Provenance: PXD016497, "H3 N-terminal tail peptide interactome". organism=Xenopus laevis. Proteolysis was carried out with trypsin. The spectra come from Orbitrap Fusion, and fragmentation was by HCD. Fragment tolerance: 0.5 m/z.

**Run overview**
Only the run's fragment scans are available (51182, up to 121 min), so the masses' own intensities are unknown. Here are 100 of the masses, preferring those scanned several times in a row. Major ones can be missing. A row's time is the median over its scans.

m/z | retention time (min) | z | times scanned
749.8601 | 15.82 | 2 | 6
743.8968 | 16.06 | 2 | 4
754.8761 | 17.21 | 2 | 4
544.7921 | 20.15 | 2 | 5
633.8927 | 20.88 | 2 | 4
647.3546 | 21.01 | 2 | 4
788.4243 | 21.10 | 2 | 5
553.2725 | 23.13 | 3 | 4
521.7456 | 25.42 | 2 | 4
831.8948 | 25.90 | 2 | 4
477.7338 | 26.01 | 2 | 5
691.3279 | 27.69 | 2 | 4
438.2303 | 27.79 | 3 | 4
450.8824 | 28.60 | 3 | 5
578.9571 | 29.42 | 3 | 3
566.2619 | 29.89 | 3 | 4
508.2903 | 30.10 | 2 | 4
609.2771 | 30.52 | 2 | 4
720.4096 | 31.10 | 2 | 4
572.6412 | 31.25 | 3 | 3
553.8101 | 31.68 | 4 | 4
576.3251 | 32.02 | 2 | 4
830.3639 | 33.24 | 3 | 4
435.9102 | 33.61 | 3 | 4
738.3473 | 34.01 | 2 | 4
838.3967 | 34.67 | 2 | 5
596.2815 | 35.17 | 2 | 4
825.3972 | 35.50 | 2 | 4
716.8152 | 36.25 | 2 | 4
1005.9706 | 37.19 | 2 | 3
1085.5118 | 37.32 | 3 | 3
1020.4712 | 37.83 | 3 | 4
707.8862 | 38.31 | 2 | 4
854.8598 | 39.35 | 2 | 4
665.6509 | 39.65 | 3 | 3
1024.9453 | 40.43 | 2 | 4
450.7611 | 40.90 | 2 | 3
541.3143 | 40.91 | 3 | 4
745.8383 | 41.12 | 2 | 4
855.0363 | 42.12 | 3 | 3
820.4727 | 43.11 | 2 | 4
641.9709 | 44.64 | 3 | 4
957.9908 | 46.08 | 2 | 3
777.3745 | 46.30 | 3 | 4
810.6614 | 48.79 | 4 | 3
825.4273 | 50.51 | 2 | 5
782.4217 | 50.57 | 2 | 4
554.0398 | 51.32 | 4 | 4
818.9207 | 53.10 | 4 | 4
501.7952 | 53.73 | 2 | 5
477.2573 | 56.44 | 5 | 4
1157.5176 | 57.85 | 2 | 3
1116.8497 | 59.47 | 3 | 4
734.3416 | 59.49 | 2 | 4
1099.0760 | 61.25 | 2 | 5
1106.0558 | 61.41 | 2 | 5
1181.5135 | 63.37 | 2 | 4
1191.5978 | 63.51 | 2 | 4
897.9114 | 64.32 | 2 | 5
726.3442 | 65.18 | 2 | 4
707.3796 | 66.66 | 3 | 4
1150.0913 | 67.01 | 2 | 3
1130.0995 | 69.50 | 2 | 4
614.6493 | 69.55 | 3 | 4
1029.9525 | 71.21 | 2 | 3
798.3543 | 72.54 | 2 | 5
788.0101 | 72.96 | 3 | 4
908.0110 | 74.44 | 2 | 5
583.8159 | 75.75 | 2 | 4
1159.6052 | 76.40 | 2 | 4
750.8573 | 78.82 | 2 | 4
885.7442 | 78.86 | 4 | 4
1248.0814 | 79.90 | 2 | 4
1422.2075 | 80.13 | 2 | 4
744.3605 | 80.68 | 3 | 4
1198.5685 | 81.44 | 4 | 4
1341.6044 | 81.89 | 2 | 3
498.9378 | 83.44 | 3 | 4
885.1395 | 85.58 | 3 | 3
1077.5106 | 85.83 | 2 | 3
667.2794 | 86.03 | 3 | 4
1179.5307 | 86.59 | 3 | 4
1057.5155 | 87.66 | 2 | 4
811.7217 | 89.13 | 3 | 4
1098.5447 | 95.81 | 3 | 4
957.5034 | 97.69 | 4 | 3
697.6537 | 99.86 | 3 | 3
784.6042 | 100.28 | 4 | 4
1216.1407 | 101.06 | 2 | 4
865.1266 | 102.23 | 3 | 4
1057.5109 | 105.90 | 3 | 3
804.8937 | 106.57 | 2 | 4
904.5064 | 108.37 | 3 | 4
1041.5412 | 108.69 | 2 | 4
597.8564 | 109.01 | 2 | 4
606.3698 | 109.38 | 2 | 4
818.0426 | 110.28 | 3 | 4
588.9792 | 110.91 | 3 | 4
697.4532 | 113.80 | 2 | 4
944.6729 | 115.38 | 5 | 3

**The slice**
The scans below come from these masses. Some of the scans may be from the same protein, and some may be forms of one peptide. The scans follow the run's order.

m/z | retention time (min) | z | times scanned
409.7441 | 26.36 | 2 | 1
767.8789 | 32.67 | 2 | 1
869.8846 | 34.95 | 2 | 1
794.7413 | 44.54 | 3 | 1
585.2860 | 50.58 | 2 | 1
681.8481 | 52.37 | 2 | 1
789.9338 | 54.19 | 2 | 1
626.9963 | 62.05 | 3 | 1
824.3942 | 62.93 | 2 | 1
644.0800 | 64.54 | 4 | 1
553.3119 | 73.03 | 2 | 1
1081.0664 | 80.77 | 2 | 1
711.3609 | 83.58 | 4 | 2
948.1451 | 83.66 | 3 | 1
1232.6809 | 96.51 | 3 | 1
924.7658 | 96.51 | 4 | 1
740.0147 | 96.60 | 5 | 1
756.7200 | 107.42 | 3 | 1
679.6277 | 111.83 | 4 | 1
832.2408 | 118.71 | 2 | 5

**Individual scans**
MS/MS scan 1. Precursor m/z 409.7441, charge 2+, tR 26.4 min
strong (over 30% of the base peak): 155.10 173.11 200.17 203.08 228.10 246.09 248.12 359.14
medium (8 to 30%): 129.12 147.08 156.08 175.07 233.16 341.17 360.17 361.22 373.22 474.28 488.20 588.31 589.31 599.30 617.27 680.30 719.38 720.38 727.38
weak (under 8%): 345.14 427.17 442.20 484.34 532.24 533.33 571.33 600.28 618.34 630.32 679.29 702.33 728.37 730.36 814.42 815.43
Peptide matches:
1) VMNLITK | high
Source protein: MGC78939 protein (st13.S, Q6DEC8)
Ion assignments: 129.12 y1-H2O, 147.08 y1, 203.08 a2, 248.12 y2, 345.14 b3, 361.22 y3, 474.28 y4, 588.31 y5, 702.33 y6-NH3, 719.38 y6

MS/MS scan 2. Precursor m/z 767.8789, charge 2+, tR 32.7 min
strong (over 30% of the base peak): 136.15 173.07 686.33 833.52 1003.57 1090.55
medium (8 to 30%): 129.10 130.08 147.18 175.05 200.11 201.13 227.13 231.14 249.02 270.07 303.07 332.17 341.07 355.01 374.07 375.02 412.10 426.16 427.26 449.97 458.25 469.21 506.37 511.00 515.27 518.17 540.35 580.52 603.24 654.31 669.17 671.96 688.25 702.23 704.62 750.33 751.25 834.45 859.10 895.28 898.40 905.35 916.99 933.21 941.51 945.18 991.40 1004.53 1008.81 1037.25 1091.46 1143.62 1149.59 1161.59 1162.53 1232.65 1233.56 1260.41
Peptide matches:
1) SSQAASGLFPAGEANK | high
Source protein: Zinc finger protein 609 isoform X1 (znf609.S, A0A1L8GT89)
Ion assignments: 129.10 y1-H2O, 147.18 y1, 175.05 b2, 303.07 b3, 332.17 y3, 374.07 b4, 515.27 b6-NH3, 518.17 y5, 686.33 y7, 702.23 b8, 833.52 y8, 834.45 y8 13C, 1003.57 y10, 1004.53 y10 13C, 1090.55 y11, 1091.46 y11 13C, 1143.62 y12-H2O, 1161.59 y12, 1162.53 y12 13C, 1232.65 y13, 1233.56 y13 13C

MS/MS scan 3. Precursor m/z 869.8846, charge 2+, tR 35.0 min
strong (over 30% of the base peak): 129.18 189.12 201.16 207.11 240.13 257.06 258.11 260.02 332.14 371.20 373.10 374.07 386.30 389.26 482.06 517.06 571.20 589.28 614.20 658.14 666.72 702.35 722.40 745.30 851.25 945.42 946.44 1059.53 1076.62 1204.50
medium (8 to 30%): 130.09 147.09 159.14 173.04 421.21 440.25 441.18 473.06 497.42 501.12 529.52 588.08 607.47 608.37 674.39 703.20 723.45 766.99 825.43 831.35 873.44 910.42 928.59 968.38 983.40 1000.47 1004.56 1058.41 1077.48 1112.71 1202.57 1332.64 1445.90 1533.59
Peptide matches:
1) AEMKELNEMQQEAST | high
Source protein: Thyroglobulin type-1 domain-containing protein (XELAEV_18028769mg, A0A974CS18)
Ion assignments: 173.04 a2, 189.12 y2-H2O, 201.16 b2, 207.11 y2, 332.14 b3, 571.20 b5-H2O, 589.28 b5, 674.39 a6, 702.35 b6, 703.20 b6 13C, 766.99 b13 2+, 825.43 y14-H2O 2+, 945.42 b8, 946.44 b8 13C, 1058.41 b9-H2O, 1076.62 b9, 1077.48 b9 13C, 1204.50 b10, 1332.64 b11

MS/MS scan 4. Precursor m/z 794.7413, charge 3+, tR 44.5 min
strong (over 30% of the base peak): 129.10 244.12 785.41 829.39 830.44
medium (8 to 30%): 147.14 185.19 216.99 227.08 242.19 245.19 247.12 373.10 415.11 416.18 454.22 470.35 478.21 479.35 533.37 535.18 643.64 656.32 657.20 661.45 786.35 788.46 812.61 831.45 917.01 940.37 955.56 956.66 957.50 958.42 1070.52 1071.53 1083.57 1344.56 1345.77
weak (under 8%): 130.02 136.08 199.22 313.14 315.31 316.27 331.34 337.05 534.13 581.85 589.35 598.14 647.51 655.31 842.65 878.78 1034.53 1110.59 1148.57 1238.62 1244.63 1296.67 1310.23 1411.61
Peptide matches:
1) SEVGVGGEKEPSGVLQPAQGMVAR | fairly high
Source protein: Zinc finger protein 609 isoform X1 (znf609.S, A0A1L8GT89)
Ion assignments: 216.99 b2, 316.27 b3, 331.34 y6 2+, 373.10 b4, 415.11 y8 2+, 454.22 b5-H2O, 479.35 y9 2+, 533.37 y5, 535.18 b11 2+, 657.20 y13 2+ or b14 2+, 661.45 y6, 829.39 y8, 830.44 y8 13C, 940.37 y9-NH3, 1034.53 y21 2+, 1070.52 y10, 1071.53 y10 13C, 1083.57 y22 2+, 1148.57 y23 2+, 1296.67 y13-NH3

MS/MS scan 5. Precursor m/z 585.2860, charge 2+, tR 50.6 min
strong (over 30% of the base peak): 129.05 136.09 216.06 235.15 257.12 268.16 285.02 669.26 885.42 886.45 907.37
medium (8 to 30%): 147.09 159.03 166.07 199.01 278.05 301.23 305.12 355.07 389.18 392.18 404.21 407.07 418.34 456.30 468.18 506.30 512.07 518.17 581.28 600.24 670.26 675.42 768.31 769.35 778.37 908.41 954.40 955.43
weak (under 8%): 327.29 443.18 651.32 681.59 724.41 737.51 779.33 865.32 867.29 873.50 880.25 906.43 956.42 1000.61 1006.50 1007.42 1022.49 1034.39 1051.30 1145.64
Peptide matches:
1) TNWVYVEMK | high
Source protein: Thyroglobulin type-1 domain-containing protein (XELAEV_18028769mg, A0A974CS18)
Ion assignments: 129.05 y1-H2O, 136.09 imm. Y, 147.09 y1, 159.03 imm. W, 199.01 b2-NH3, 216.06 b2, 278.05 y2, 389.18 y3-H2O, 407.07 y3, 506.30 y4, 651.32 y5-H2O, 669.26 y5, 670.26 y5 13C, 768.31 y6, 769.35 y6 13C, 954.40 y7, 1006.50 b8-NH3, 1007.42 b8-NH3 13C, 1051.30 y8-NH3

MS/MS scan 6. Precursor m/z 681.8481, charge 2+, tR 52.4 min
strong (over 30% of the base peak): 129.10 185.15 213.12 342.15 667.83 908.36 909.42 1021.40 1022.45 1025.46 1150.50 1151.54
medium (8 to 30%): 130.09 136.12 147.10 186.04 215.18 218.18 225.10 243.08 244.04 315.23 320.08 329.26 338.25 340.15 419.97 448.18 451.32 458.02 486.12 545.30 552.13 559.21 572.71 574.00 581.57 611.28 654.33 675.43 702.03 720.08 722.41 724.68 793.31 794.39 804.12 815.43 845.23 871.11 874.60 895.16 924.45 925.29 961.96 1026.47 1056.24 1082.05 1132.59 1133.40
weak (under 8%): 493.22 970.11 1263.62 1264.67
Peptide matches:
1) VLELDANNFEAK | high
Source protein: RNA polymerase II-associated protein 3 (rpap3, Q6NU95)
Ion assignments: 129.10 y1-H2O, 147.10 y1, 185.15 a2, 213.12 b2, 218.18 y2, 342.15 b3, 722.41 y6, 793.31 y7, 908.36 y8, 909.42 y8 13C, 1021.40 y9, 1022.45 y9 13C, 1150.50 y10, 1263.62 y11, 1264.67 y11 13C

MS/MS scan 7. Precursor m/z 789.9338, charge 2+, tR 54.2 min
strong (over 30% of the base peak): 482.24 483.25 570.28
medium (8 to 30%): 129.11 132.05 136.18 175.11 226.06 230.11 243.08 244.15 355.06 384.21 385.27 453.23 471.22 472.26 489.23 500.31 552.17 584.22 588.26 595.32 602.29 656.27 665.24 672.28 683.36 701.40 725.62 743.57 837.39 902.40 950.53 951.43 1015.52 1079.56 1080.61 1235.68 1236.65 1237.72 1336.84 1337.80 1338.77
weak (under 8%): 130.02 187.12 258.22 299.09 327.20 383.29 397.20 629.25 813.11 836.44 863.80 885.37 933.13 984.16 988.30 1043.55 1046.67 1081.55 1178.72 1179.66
Peptide matches:
1) NQTGVENQILPPIR | high
Source protein: RNA polymerase II-associated protein 3 (rpap3, Q6NU95)
Ion assignments: 175.11 y1, 226.06 b2-NH3, 243.08 b2, 327.20 b3-NH3, 383.29 b4-H2O, 384.21 b4-NH3, 482.24 y4, 483.25 y4 13C, 500.31 b5, 595.32 y5, 629.25 b6, 836.44 y7, 950.53 y8, 951.43 y8 13C, 1079.56 y9, 1178.72 y10, 1235.68 y11, 1236.65 y11 13C, 1336.84 y12

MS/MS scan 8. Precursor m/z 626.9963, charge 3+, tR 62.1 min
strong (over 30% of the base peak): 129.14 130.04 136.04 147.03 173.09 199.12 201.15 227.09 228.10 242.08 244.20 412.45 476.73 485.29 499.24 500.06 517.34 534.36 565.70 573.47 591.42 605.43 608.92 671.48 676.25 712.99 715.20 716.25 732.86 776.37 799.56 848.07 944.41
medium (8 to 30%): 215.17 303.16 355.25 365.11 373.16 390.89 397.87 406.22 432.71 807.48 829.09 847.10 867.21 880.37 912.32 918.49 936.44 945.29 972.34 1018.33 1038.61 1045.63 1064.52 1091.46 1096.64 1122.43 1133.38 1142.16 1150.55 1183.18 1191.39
Peptide matches:
1) (ac)-AAPGSLSASGSAMLHGPVVK | fairly high
Source protein: Eukaryotic translation initiation factor 3 subunit F (EIF3F, A0A248RGK4)
Ion assignments: 129.14 y1-H2O, 147.03 y1, 485.29 y15 3+, 499.24 y5, 500.06 b12 2+, 565.70 b13 2+ or y18 3+, 799.56 y17 2+, 848.07 y18 2+, 867.21 b19 2+, 880.37 y8, 1038.61 y10

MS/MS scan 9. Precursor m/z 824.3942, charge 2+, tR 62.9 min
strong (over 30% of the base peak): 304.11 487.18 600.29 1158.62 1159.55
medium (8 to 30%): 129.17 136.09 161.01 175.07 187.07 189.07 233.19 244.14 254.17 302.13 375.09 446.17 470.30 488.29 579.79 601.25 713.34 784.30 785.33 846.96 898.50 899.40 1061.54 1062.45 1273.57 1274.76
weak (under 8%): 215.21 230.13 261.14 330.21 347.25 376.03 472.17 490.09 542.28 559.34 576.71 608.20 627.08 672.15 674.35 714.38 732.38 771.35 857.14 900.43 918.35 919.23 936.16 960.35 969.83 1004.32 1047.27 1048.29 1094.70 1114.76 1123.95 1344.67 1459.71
Peptide matches:
1) GMDADPYNAILPTNR | high
Source protein: RNA polymerase II-associated protein 3 (rpap3, Q6NU95)
Ion assignments: 136.09 imm. Y, 161.01 a2, 175.07 y1, 189.07 b2, 304.11 b3, 375.09 b4, 376.03 b4 13C, 472.17 b5-H2O, 487.18 y4, 488.29 y4 13C, 490.09 b5, 579.79 y10 2+, 600.29 y5, 601.25 y5 13C, 713.34 y6, 714.38 y6 13C, 784.30 y7, 785.33 y7 13C, 898.50 y8, 899.40 y8 13C, 918.35 b9-NH3, 1061.54 y9, 1062.45 y9 13C, 1158.62 y10, 1159.55 y10 13C, 1273.57 y11, 1274.76 y11 13C, 1344.67 y12, 1459.71 y13

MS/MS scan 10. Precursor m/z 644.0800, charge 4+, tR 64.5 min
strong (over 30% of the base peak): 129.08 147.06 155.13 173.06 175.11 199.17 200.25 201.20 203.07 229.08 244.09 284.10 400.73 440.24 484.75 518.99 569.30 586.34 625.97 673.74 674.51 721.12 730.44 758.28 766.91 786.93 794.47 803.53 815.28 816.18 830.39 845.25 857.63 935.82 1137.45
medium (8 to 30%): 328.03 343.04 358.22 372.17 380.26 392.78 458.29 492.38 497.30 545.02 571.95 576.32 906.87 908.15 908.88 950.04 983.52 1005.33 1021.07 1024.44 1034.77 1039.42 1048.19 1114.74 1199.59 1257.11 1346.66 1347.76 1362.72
Peptide matches:
1) MVIEEVGGPAEIFNTSLKETNHR at M+2 | high
Source protein: RNA polymerase II-associated protein 3 (rpap3, Q6NU95)
Ion assignments: 175.11 y1, 203.07 a2, 392.78 y6 2+, 492.38 b10 2+, 586.34 y15 3+, 673.74 y11 2+, 730.44 y12 2+, 758.28 b7, 794.47 b15 2+, 815.28 b8, 830.39 y14 2+, 935.82 y17 2+, 983.52 b10, 1114.74 y20 2+, 1199.59 y10, 1346.66 y11, 1347.76 y11 13C

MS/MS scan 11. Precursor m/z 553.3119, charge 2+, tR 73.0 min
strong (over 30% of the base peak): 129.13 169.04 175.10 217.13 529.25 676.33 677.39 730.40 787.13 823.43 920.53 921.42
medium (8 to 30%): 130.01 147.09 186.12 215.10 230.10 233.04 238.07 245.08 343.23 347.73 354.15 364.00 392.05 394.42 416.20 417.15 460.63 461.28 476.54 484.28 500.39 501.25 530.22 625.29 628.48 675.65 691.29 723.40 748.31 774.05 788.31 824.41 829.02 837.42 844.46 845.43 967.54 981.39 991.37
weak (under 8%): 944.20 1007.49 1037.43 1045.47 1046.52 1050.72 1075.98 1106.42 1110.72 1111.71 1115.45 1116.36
Peptide matches:
1) ANPFFLLQR | high
Source protein: TBC1 domain family member 9B (tbc1d9b.S, A0A974D7Y4)
Ion assignments: 169.04 b2-NH3, 175.10 y1, 186.12 b2, 416.20 y3, 460.63 y7 2+, 529.25 y4, 530.22 y4 13C, 676.33 y5, 677.39 y5 13C, 823.43 y6, 824.41 y6 13C, 920.53 y7

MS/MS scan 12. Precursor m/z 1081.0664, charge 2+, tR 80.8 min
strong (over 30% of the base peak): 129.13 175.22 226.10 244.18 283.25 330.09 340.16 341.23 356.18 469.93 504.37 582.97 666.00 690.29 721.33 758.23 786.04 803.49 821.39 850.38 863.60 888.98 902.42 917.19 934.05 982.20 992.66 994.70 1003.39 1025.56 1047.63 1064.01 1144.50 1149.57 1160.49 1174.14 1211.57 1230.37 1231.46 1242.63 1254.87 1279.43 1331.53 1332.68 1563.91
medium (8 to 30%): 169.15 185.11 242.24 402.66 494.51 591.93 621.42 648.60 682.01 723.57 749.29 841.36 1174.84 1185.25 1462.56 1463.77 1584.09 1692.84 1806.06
Peptide matches:
1) LQNLETMTNLTVLSVQSNR | high
Source protein: Protein phosphatase 1 regulatory subunit 7 (ppp1r7.L, A0A974CW24)
Ion assignments: 175.22 y1, 242.24 b2, 356.18 b3, 504.37 y4, 690.29 y6, 803.49 y7, 902.42 y8, 1003.39 y9, 1230.37 y11, 1331.53 y12, 1332.68 y12 13C, 1462.56 y13, 1563.91 y14, 1692.84 y15, 1806.06 y16

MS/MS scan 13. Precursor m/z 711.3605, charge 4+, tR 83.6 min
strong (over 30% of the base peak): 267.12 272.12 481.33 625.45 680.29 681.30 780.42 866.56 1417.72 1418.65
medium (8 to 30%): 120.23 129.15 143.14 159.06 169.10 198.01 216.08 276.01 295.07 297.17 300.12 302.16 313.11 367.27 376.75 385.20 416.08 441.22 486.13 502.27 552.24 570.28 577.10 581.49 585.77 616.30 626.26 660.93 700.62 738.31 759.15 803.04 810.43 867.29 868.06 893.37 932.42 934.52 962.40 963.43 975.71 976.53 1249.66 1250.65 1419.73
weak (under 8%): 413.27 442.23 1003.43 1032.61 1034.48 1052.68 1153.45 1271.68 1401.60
Peptide matches:
1) FFADWLISMGASVPAPTNKEPPTHTK | high
Source protein: MGC78939 protein (st13.S, Q6DEC8)
Ion assignments: 129.15 y1-H2O, 159.06 imm. W, 267.12 a2, 295.07 b2, 367.27 y3-H2O, 385.20 y3, 481.33 b4, 486.13 y4, 577.10 y10 2+, 625.45 y11 2+, 660.93 y12 2+, 680.29 y6, 681.30 y6 13C, 759.15 y14 2+, 780.42 b6, 866.56 y17 2+, 893.37 b7, 932.42 y18 2+, 962.40 b8-H2O, 963.43 b8-H2O 13C, 975.71 y19 2+, 1034.48 y9-NH3, 1249.66 y11, 1250.65 y11 13C, 1417.72 y13, 1418.65 y13 13C

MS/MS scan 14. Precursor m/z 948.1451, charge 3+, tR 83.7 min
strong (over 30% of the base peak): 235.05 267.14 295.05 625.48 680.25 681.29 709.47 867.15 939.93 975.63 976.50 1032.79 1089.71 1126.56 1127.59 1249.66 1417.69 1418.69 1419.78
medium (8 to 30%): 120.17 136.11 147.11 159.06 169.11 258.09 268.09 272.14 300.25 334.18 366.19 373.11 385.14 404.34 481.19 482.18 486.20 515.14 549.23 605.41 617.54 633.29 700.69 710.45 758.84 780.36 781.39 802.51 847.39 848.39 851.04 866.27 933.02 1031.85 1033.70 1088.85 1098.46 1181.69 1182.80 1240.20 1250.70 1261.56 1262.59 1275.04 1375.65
The same neutral mass as scan 13, in a different charge state and at about the same time. Shared peaks include scan 13's y3, y4, y6, y11, y11 2+, y13, y14 2+ and y19 2+.
Peptide matches:
1) FFADWLISMGASVPAPTNKEPPTHTK | high
Source protein: MGC78939 protein (st13.S, Q6DEC8)
Ion assignments: 147.11 y1, 159.06 imm. W, 267.14 a2, 295.05 b2, 334.18 b5 2+, 366.19 b3, 385.14 y3, 481.19 b4, 486.20 y4, 625.48 y11 2+, 680.25 y6, 681.29 y6 13C, 709.47 y13 2+, 758.84 y14 2+, 780.36 b6, 802.51 y15 2+, 975.63 y19 2+, 1031.85 y20 2+, 1088.85 y21 2+, 1181.69 y22 2+, 1249.66 y11, 1250.70 y11 13C, 1275.04 y24 2+, 1417.69 y13, 1418.69 y13 13C

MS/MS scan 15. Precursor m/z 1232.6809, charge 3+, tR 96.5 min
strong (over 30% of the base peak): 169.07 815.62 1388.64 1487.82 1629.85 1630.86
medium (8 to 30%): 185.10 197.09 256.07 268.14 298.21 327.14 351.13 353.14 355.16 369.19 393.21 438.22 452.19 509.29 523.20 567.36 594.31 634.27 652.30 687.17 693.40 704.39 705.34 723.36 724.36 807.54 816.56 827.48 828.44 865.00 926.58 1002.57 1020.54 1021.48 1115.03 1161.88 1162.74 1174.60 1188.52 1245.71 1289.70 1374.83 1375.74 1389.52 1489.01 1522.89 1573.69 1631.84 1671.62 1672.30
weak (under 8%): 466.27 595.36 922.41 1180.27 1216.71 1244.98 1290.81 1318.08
Peptide matches:
1) SAPVPVTAPTPAVSVPSPAVAAVPSGVFTDVPISNIRK | fairly high
Source protein: Dihydrolipoamide acetyltransferase component of pyruvate dehydrogenase complex (XELAEV_18000304mg, A0A974BQI0)
Ion assignments: 256.07 b3, 355.16 b4, 452.19 b5, 634.27 b7-H2O, 652.30 b7, 705.34 b8-H2O, 723.36 b8, 724.36 b8 13C, 815.62 y15 2+, 827.48 y7, 828.44 y7 13C, 865.00 y16 2+, 926.58 y8, 1021.48 y20 2+, 1161.88 y23 2+, 1180.27 y36 3+, 1188.52 b13, 1245.71 y25-H2O 2+, 1289.70 y11, 1290.81 y11 13C, 1374.83 b15, 1375.74 b15 13C, 1388.64 y12 or y28 2+, 1487.82 y30 2+, 1522.89 y31 2+, 1573.69 y32 2+, 1629.85 y15, 1630.86 y15 13C, 1671.62 y34 2+

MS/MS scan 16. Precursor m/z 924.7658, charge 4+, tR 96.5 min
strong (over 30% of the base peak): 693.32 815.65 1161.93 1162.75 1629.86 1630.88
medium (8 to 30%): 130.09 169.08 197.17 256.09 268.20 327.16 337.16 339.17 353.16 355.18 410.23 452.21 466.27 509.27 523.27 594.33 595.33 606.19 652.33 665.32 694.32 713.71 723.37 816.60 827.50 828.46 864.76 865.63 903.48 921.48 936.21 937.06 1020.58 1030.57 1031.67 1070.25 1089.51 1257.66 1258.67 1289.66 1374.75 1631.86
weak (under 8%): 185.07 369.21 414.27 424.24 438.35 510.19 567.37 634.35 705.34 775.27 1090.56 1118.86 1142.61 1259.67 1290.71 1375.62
Same neutral mass as scan 15, in a different charge state and at about the same time. Shared peaks include scan 15's b7, b8, b15, y7, y11, y15, y15 2+ and y23 2+.
Peptide matches:
1) SAPVPVTAPTPAVSVPSPAVAAVPSGVFTDVPISNIRK | fairly high
Source protein: Dihydrolipoamide acetyltransferase component of pyruvate dehydrogenase complex (XELAEV_18000304mg, A0A974BQI0)
Ion assignments: 130.09 y1-NH3, 256.09 b3, 337.16 b4-H2O, 355.18 b4, 414.27 y7 2+, 424.24 a5, 452.21 b5, 523.27 a6, 634.35 b7-H2O, 652.33 b7, 705.34 b8-H2O, 713.71 y21 3+, 723.37 b8, 815.65 y15 2+, 827.50 y7, 828.46 y7 13C, 903.48 b10-H2O, 921.48 b10, 936.21 y18 2+, 1089.51 b12, 1090.56 b12 13C, 1142.61 y10, 1161.93 y23 2+, 1257.66 b14-H2O, 1258.67 b14-H2O 13C, 1289.66 y11, 1290.71 y11 13C, 1374.75 b15, 1375.62 b15 13C, 1629.86 y15, 1630.88 y15 13C

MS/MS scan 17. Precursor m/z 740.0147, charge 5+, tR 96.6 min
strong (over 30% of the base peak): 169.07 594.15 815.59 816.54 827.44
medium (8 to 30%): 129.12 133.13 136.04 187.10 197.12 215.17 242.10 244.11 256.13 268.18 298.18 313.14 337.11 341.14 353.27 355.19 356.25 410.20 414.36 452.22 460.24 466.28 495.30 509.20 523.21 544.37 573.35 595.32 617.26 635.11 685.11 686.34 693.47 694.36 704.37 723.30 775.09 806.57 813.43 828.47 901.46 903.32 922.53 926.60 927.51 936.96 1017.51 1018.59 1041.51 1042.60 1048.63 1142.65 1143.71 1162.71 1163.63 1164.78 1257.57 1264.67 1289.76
Same neutral mass as scan 16, at another charge and at about the same time. The peaks in common include scan 16's b4, b5, b8, y7, y7 2+, y10, y11 and y15 2+.
Peptide matches:
1) SAPVPVTAPTPAVSVPSPAVAAVPSGVFTDVPISNIRK | fairly high
Source protein: Dihydrolipoamide acetyltransferase component of pyruvate dehydrogenase complex (XELAEV_18000304mg, A0A974BQI0)
Ion assignments: 129.12 y1-H2O, 256.13 b3, 337.11 b4-H2O, 355.19 b4, 414.36 y7 2+, 452.22 b5, 617.26 y5, 723.30 b8, 775.09 y23 3+, 815.59 y15 2+, 827.44 y7, 828.47 y7 13C, 926.60 y8, 1018.59 b11, 1041.51 y9, 1142.65 y10, 1143.71 y10 13C, 1289.76 y11

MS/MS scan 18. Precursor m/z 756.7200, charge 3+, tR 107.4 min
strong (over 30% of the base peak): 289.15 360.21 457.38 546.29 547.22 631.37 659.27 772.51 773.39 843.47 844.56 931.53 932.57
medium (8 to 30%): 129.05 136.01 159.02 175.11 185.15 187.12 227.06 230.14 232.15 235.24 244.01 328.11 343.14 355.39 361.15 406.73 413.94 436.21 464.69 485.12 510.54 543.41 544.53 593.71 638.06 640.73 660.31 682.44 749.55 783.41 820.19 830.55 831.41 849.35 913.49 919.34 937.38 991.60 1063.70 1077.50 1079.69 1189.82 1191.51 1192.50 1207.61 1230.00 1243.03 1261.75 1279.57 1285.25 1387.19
Peptide matches:
1) DRLSASSLTMESFALLWAGGR | high
Source protein: Heterogeneous nuclear ribonucleoprotein U (hnrnpu.L, A0A8J0PSM9)
Ion assignments: 159.02 imm. W, 175.11 y1, 232.15 y2, 289.15 y3, 343.14 y4-NH3, 360.21 y4, 543.41 b5, 546.29 y5, 547.22 y5 13C, 659.27 y6, 660.31 y6 13C, 772.51 y7, 820.19 y15 2+, 830.55 b8, 843.47 y8, 913.49 b9-H2O, 931.53 b9, 1077.50 y10 or y20 2+, 1191.51 b11, 1192.50 b11 13C

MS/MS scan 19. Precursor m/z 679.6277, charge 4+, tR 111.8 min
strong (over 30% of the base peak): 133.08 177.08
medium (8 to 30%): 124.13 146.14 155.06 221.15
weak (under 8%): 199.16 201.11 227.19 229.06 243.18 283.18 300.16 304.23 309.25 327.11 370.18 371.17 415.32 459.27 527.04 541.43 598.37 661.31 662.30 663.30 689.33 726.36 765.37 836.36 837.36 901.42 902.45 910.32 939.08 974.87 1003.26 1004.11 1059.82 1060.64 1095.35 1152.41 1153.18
Peptide matches: not identified

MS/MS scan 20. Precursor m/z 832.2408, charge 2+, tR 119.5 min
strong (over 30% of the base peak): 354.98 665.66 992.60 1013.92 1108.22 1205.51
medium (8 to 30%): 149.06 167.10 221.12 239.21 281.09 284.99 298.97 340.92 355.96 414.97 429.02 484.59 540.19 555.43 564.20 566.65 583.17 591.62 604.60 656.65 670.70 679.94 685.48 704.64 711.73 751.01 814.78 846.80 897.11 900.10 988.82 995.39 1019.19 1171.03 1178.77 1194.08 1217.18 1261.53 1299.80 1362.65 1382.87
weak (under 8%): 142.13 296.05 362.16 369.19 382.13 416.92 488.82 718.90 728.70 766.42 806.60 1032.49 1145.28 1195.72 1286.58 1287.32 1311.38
Peptide matches: no reliable match

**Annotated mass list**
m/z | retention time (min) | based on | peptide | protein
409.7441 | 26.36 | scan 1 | VMNLITK | st13.S
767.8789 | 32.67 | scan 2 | SSQAASGLFPAGEANK | znf609.S
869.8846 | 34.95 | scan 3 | AEMKELNEMQQEAST | Thyroglobulin type-1 domain-containing protein (A0A974CS18)
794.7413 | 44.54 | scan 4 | SEVGVGGEKEPSGVLQPAQGMVAR | znf609.S
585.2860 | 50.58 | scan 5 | TNWVYVEMK | Thyroglobulin type-1 domain-containing protein (A0A974CS18)
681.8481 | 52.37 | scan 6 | VLELDANNFEAK | rpap3
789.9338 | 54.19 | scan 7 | NQTGVENQILPPIR | rpap3
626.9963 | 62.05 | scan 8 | (ac)-AAPGSLSASGSAMLHGPVVK | EIF3F
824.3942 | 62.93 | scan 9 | GMDADPYNAILPTNR | rpap3
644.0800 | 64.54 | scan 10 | MVIEEVGGPAEIFNTSLKETNHR at M+2 | rpap3
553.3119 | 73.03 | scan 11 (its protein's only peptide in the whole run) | ANPFFLLQR | tbc1d9b.S (rests on one peptide)
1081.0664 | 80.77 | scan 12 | LQNLETMTNLTVLSVQSNR | ppp1r7.L
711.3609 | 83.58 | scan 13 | FFADWLISMGASVPAPTNKEPPTHTK | st13.S
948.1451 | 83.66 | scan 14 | FFADWLISMGASVPAPTNKEPPTHTK | st13.S
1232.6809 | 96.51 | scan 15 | SAPVPVTAPTPAVSVPSPAVAAVPSGVFTDVPISNIRK | Dihydrolipoamide acetyltransferase component of pyruvate dehydrogenase complex (A0A974BQI0)
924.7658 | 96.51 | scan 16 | SAPVPVTAPTPAVSVPSPAVAAVPSGVFTDVPISNIRK | Dihydrolipoamide acetyltransferase component of pyruvate dehydrogenase complex (A0A974BQI0)
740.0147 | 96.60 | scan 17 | SAPVPVTAPTPAVSVPSPAVAAVPSGVFTDVPISNIRK | Dihydrolipoamide acetyltransferase component of pyruvate dehydrogenase complex (A0A974BQI0)
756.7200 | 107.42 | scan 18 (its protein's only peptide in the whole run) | DRLSASSLTMESFALLWAGGR | hnrnpu.L (rests on one peptide)
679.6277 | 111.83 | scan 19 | unlabelled | -
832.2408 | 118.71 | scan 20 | unlabelled | -

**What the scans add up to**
- Scans 1, 13 and 14: 2 peptides of MGC78939 protein (st13.S, Q6DEC8). These scans cover residues 30-55 and 364-370 of its 379 residues.
- Scans 2 and 4: 2 peptides of Zinc finger protein 609 isoform X1 (znf609.S, A0A1L8GT89). These scans cover residues 102-117 and 169-192 of its 1427 residues.
- Scans 3 and 5: 2 peptides of Thyroglobulin type-1 domain-containing protein (XELAEV_18028769mg, A0A974CS18). These scans cover residues 144-152 and 300-314 of its 314 residues.
- Scans 6, 7, 9 and 10: 4 peptides of RNA polymerase II-associated protein 3 (rpap3, Q6NU95). These scans cover residues 44-57, 158-172, 226-237 and 436-458 of its 660 residues.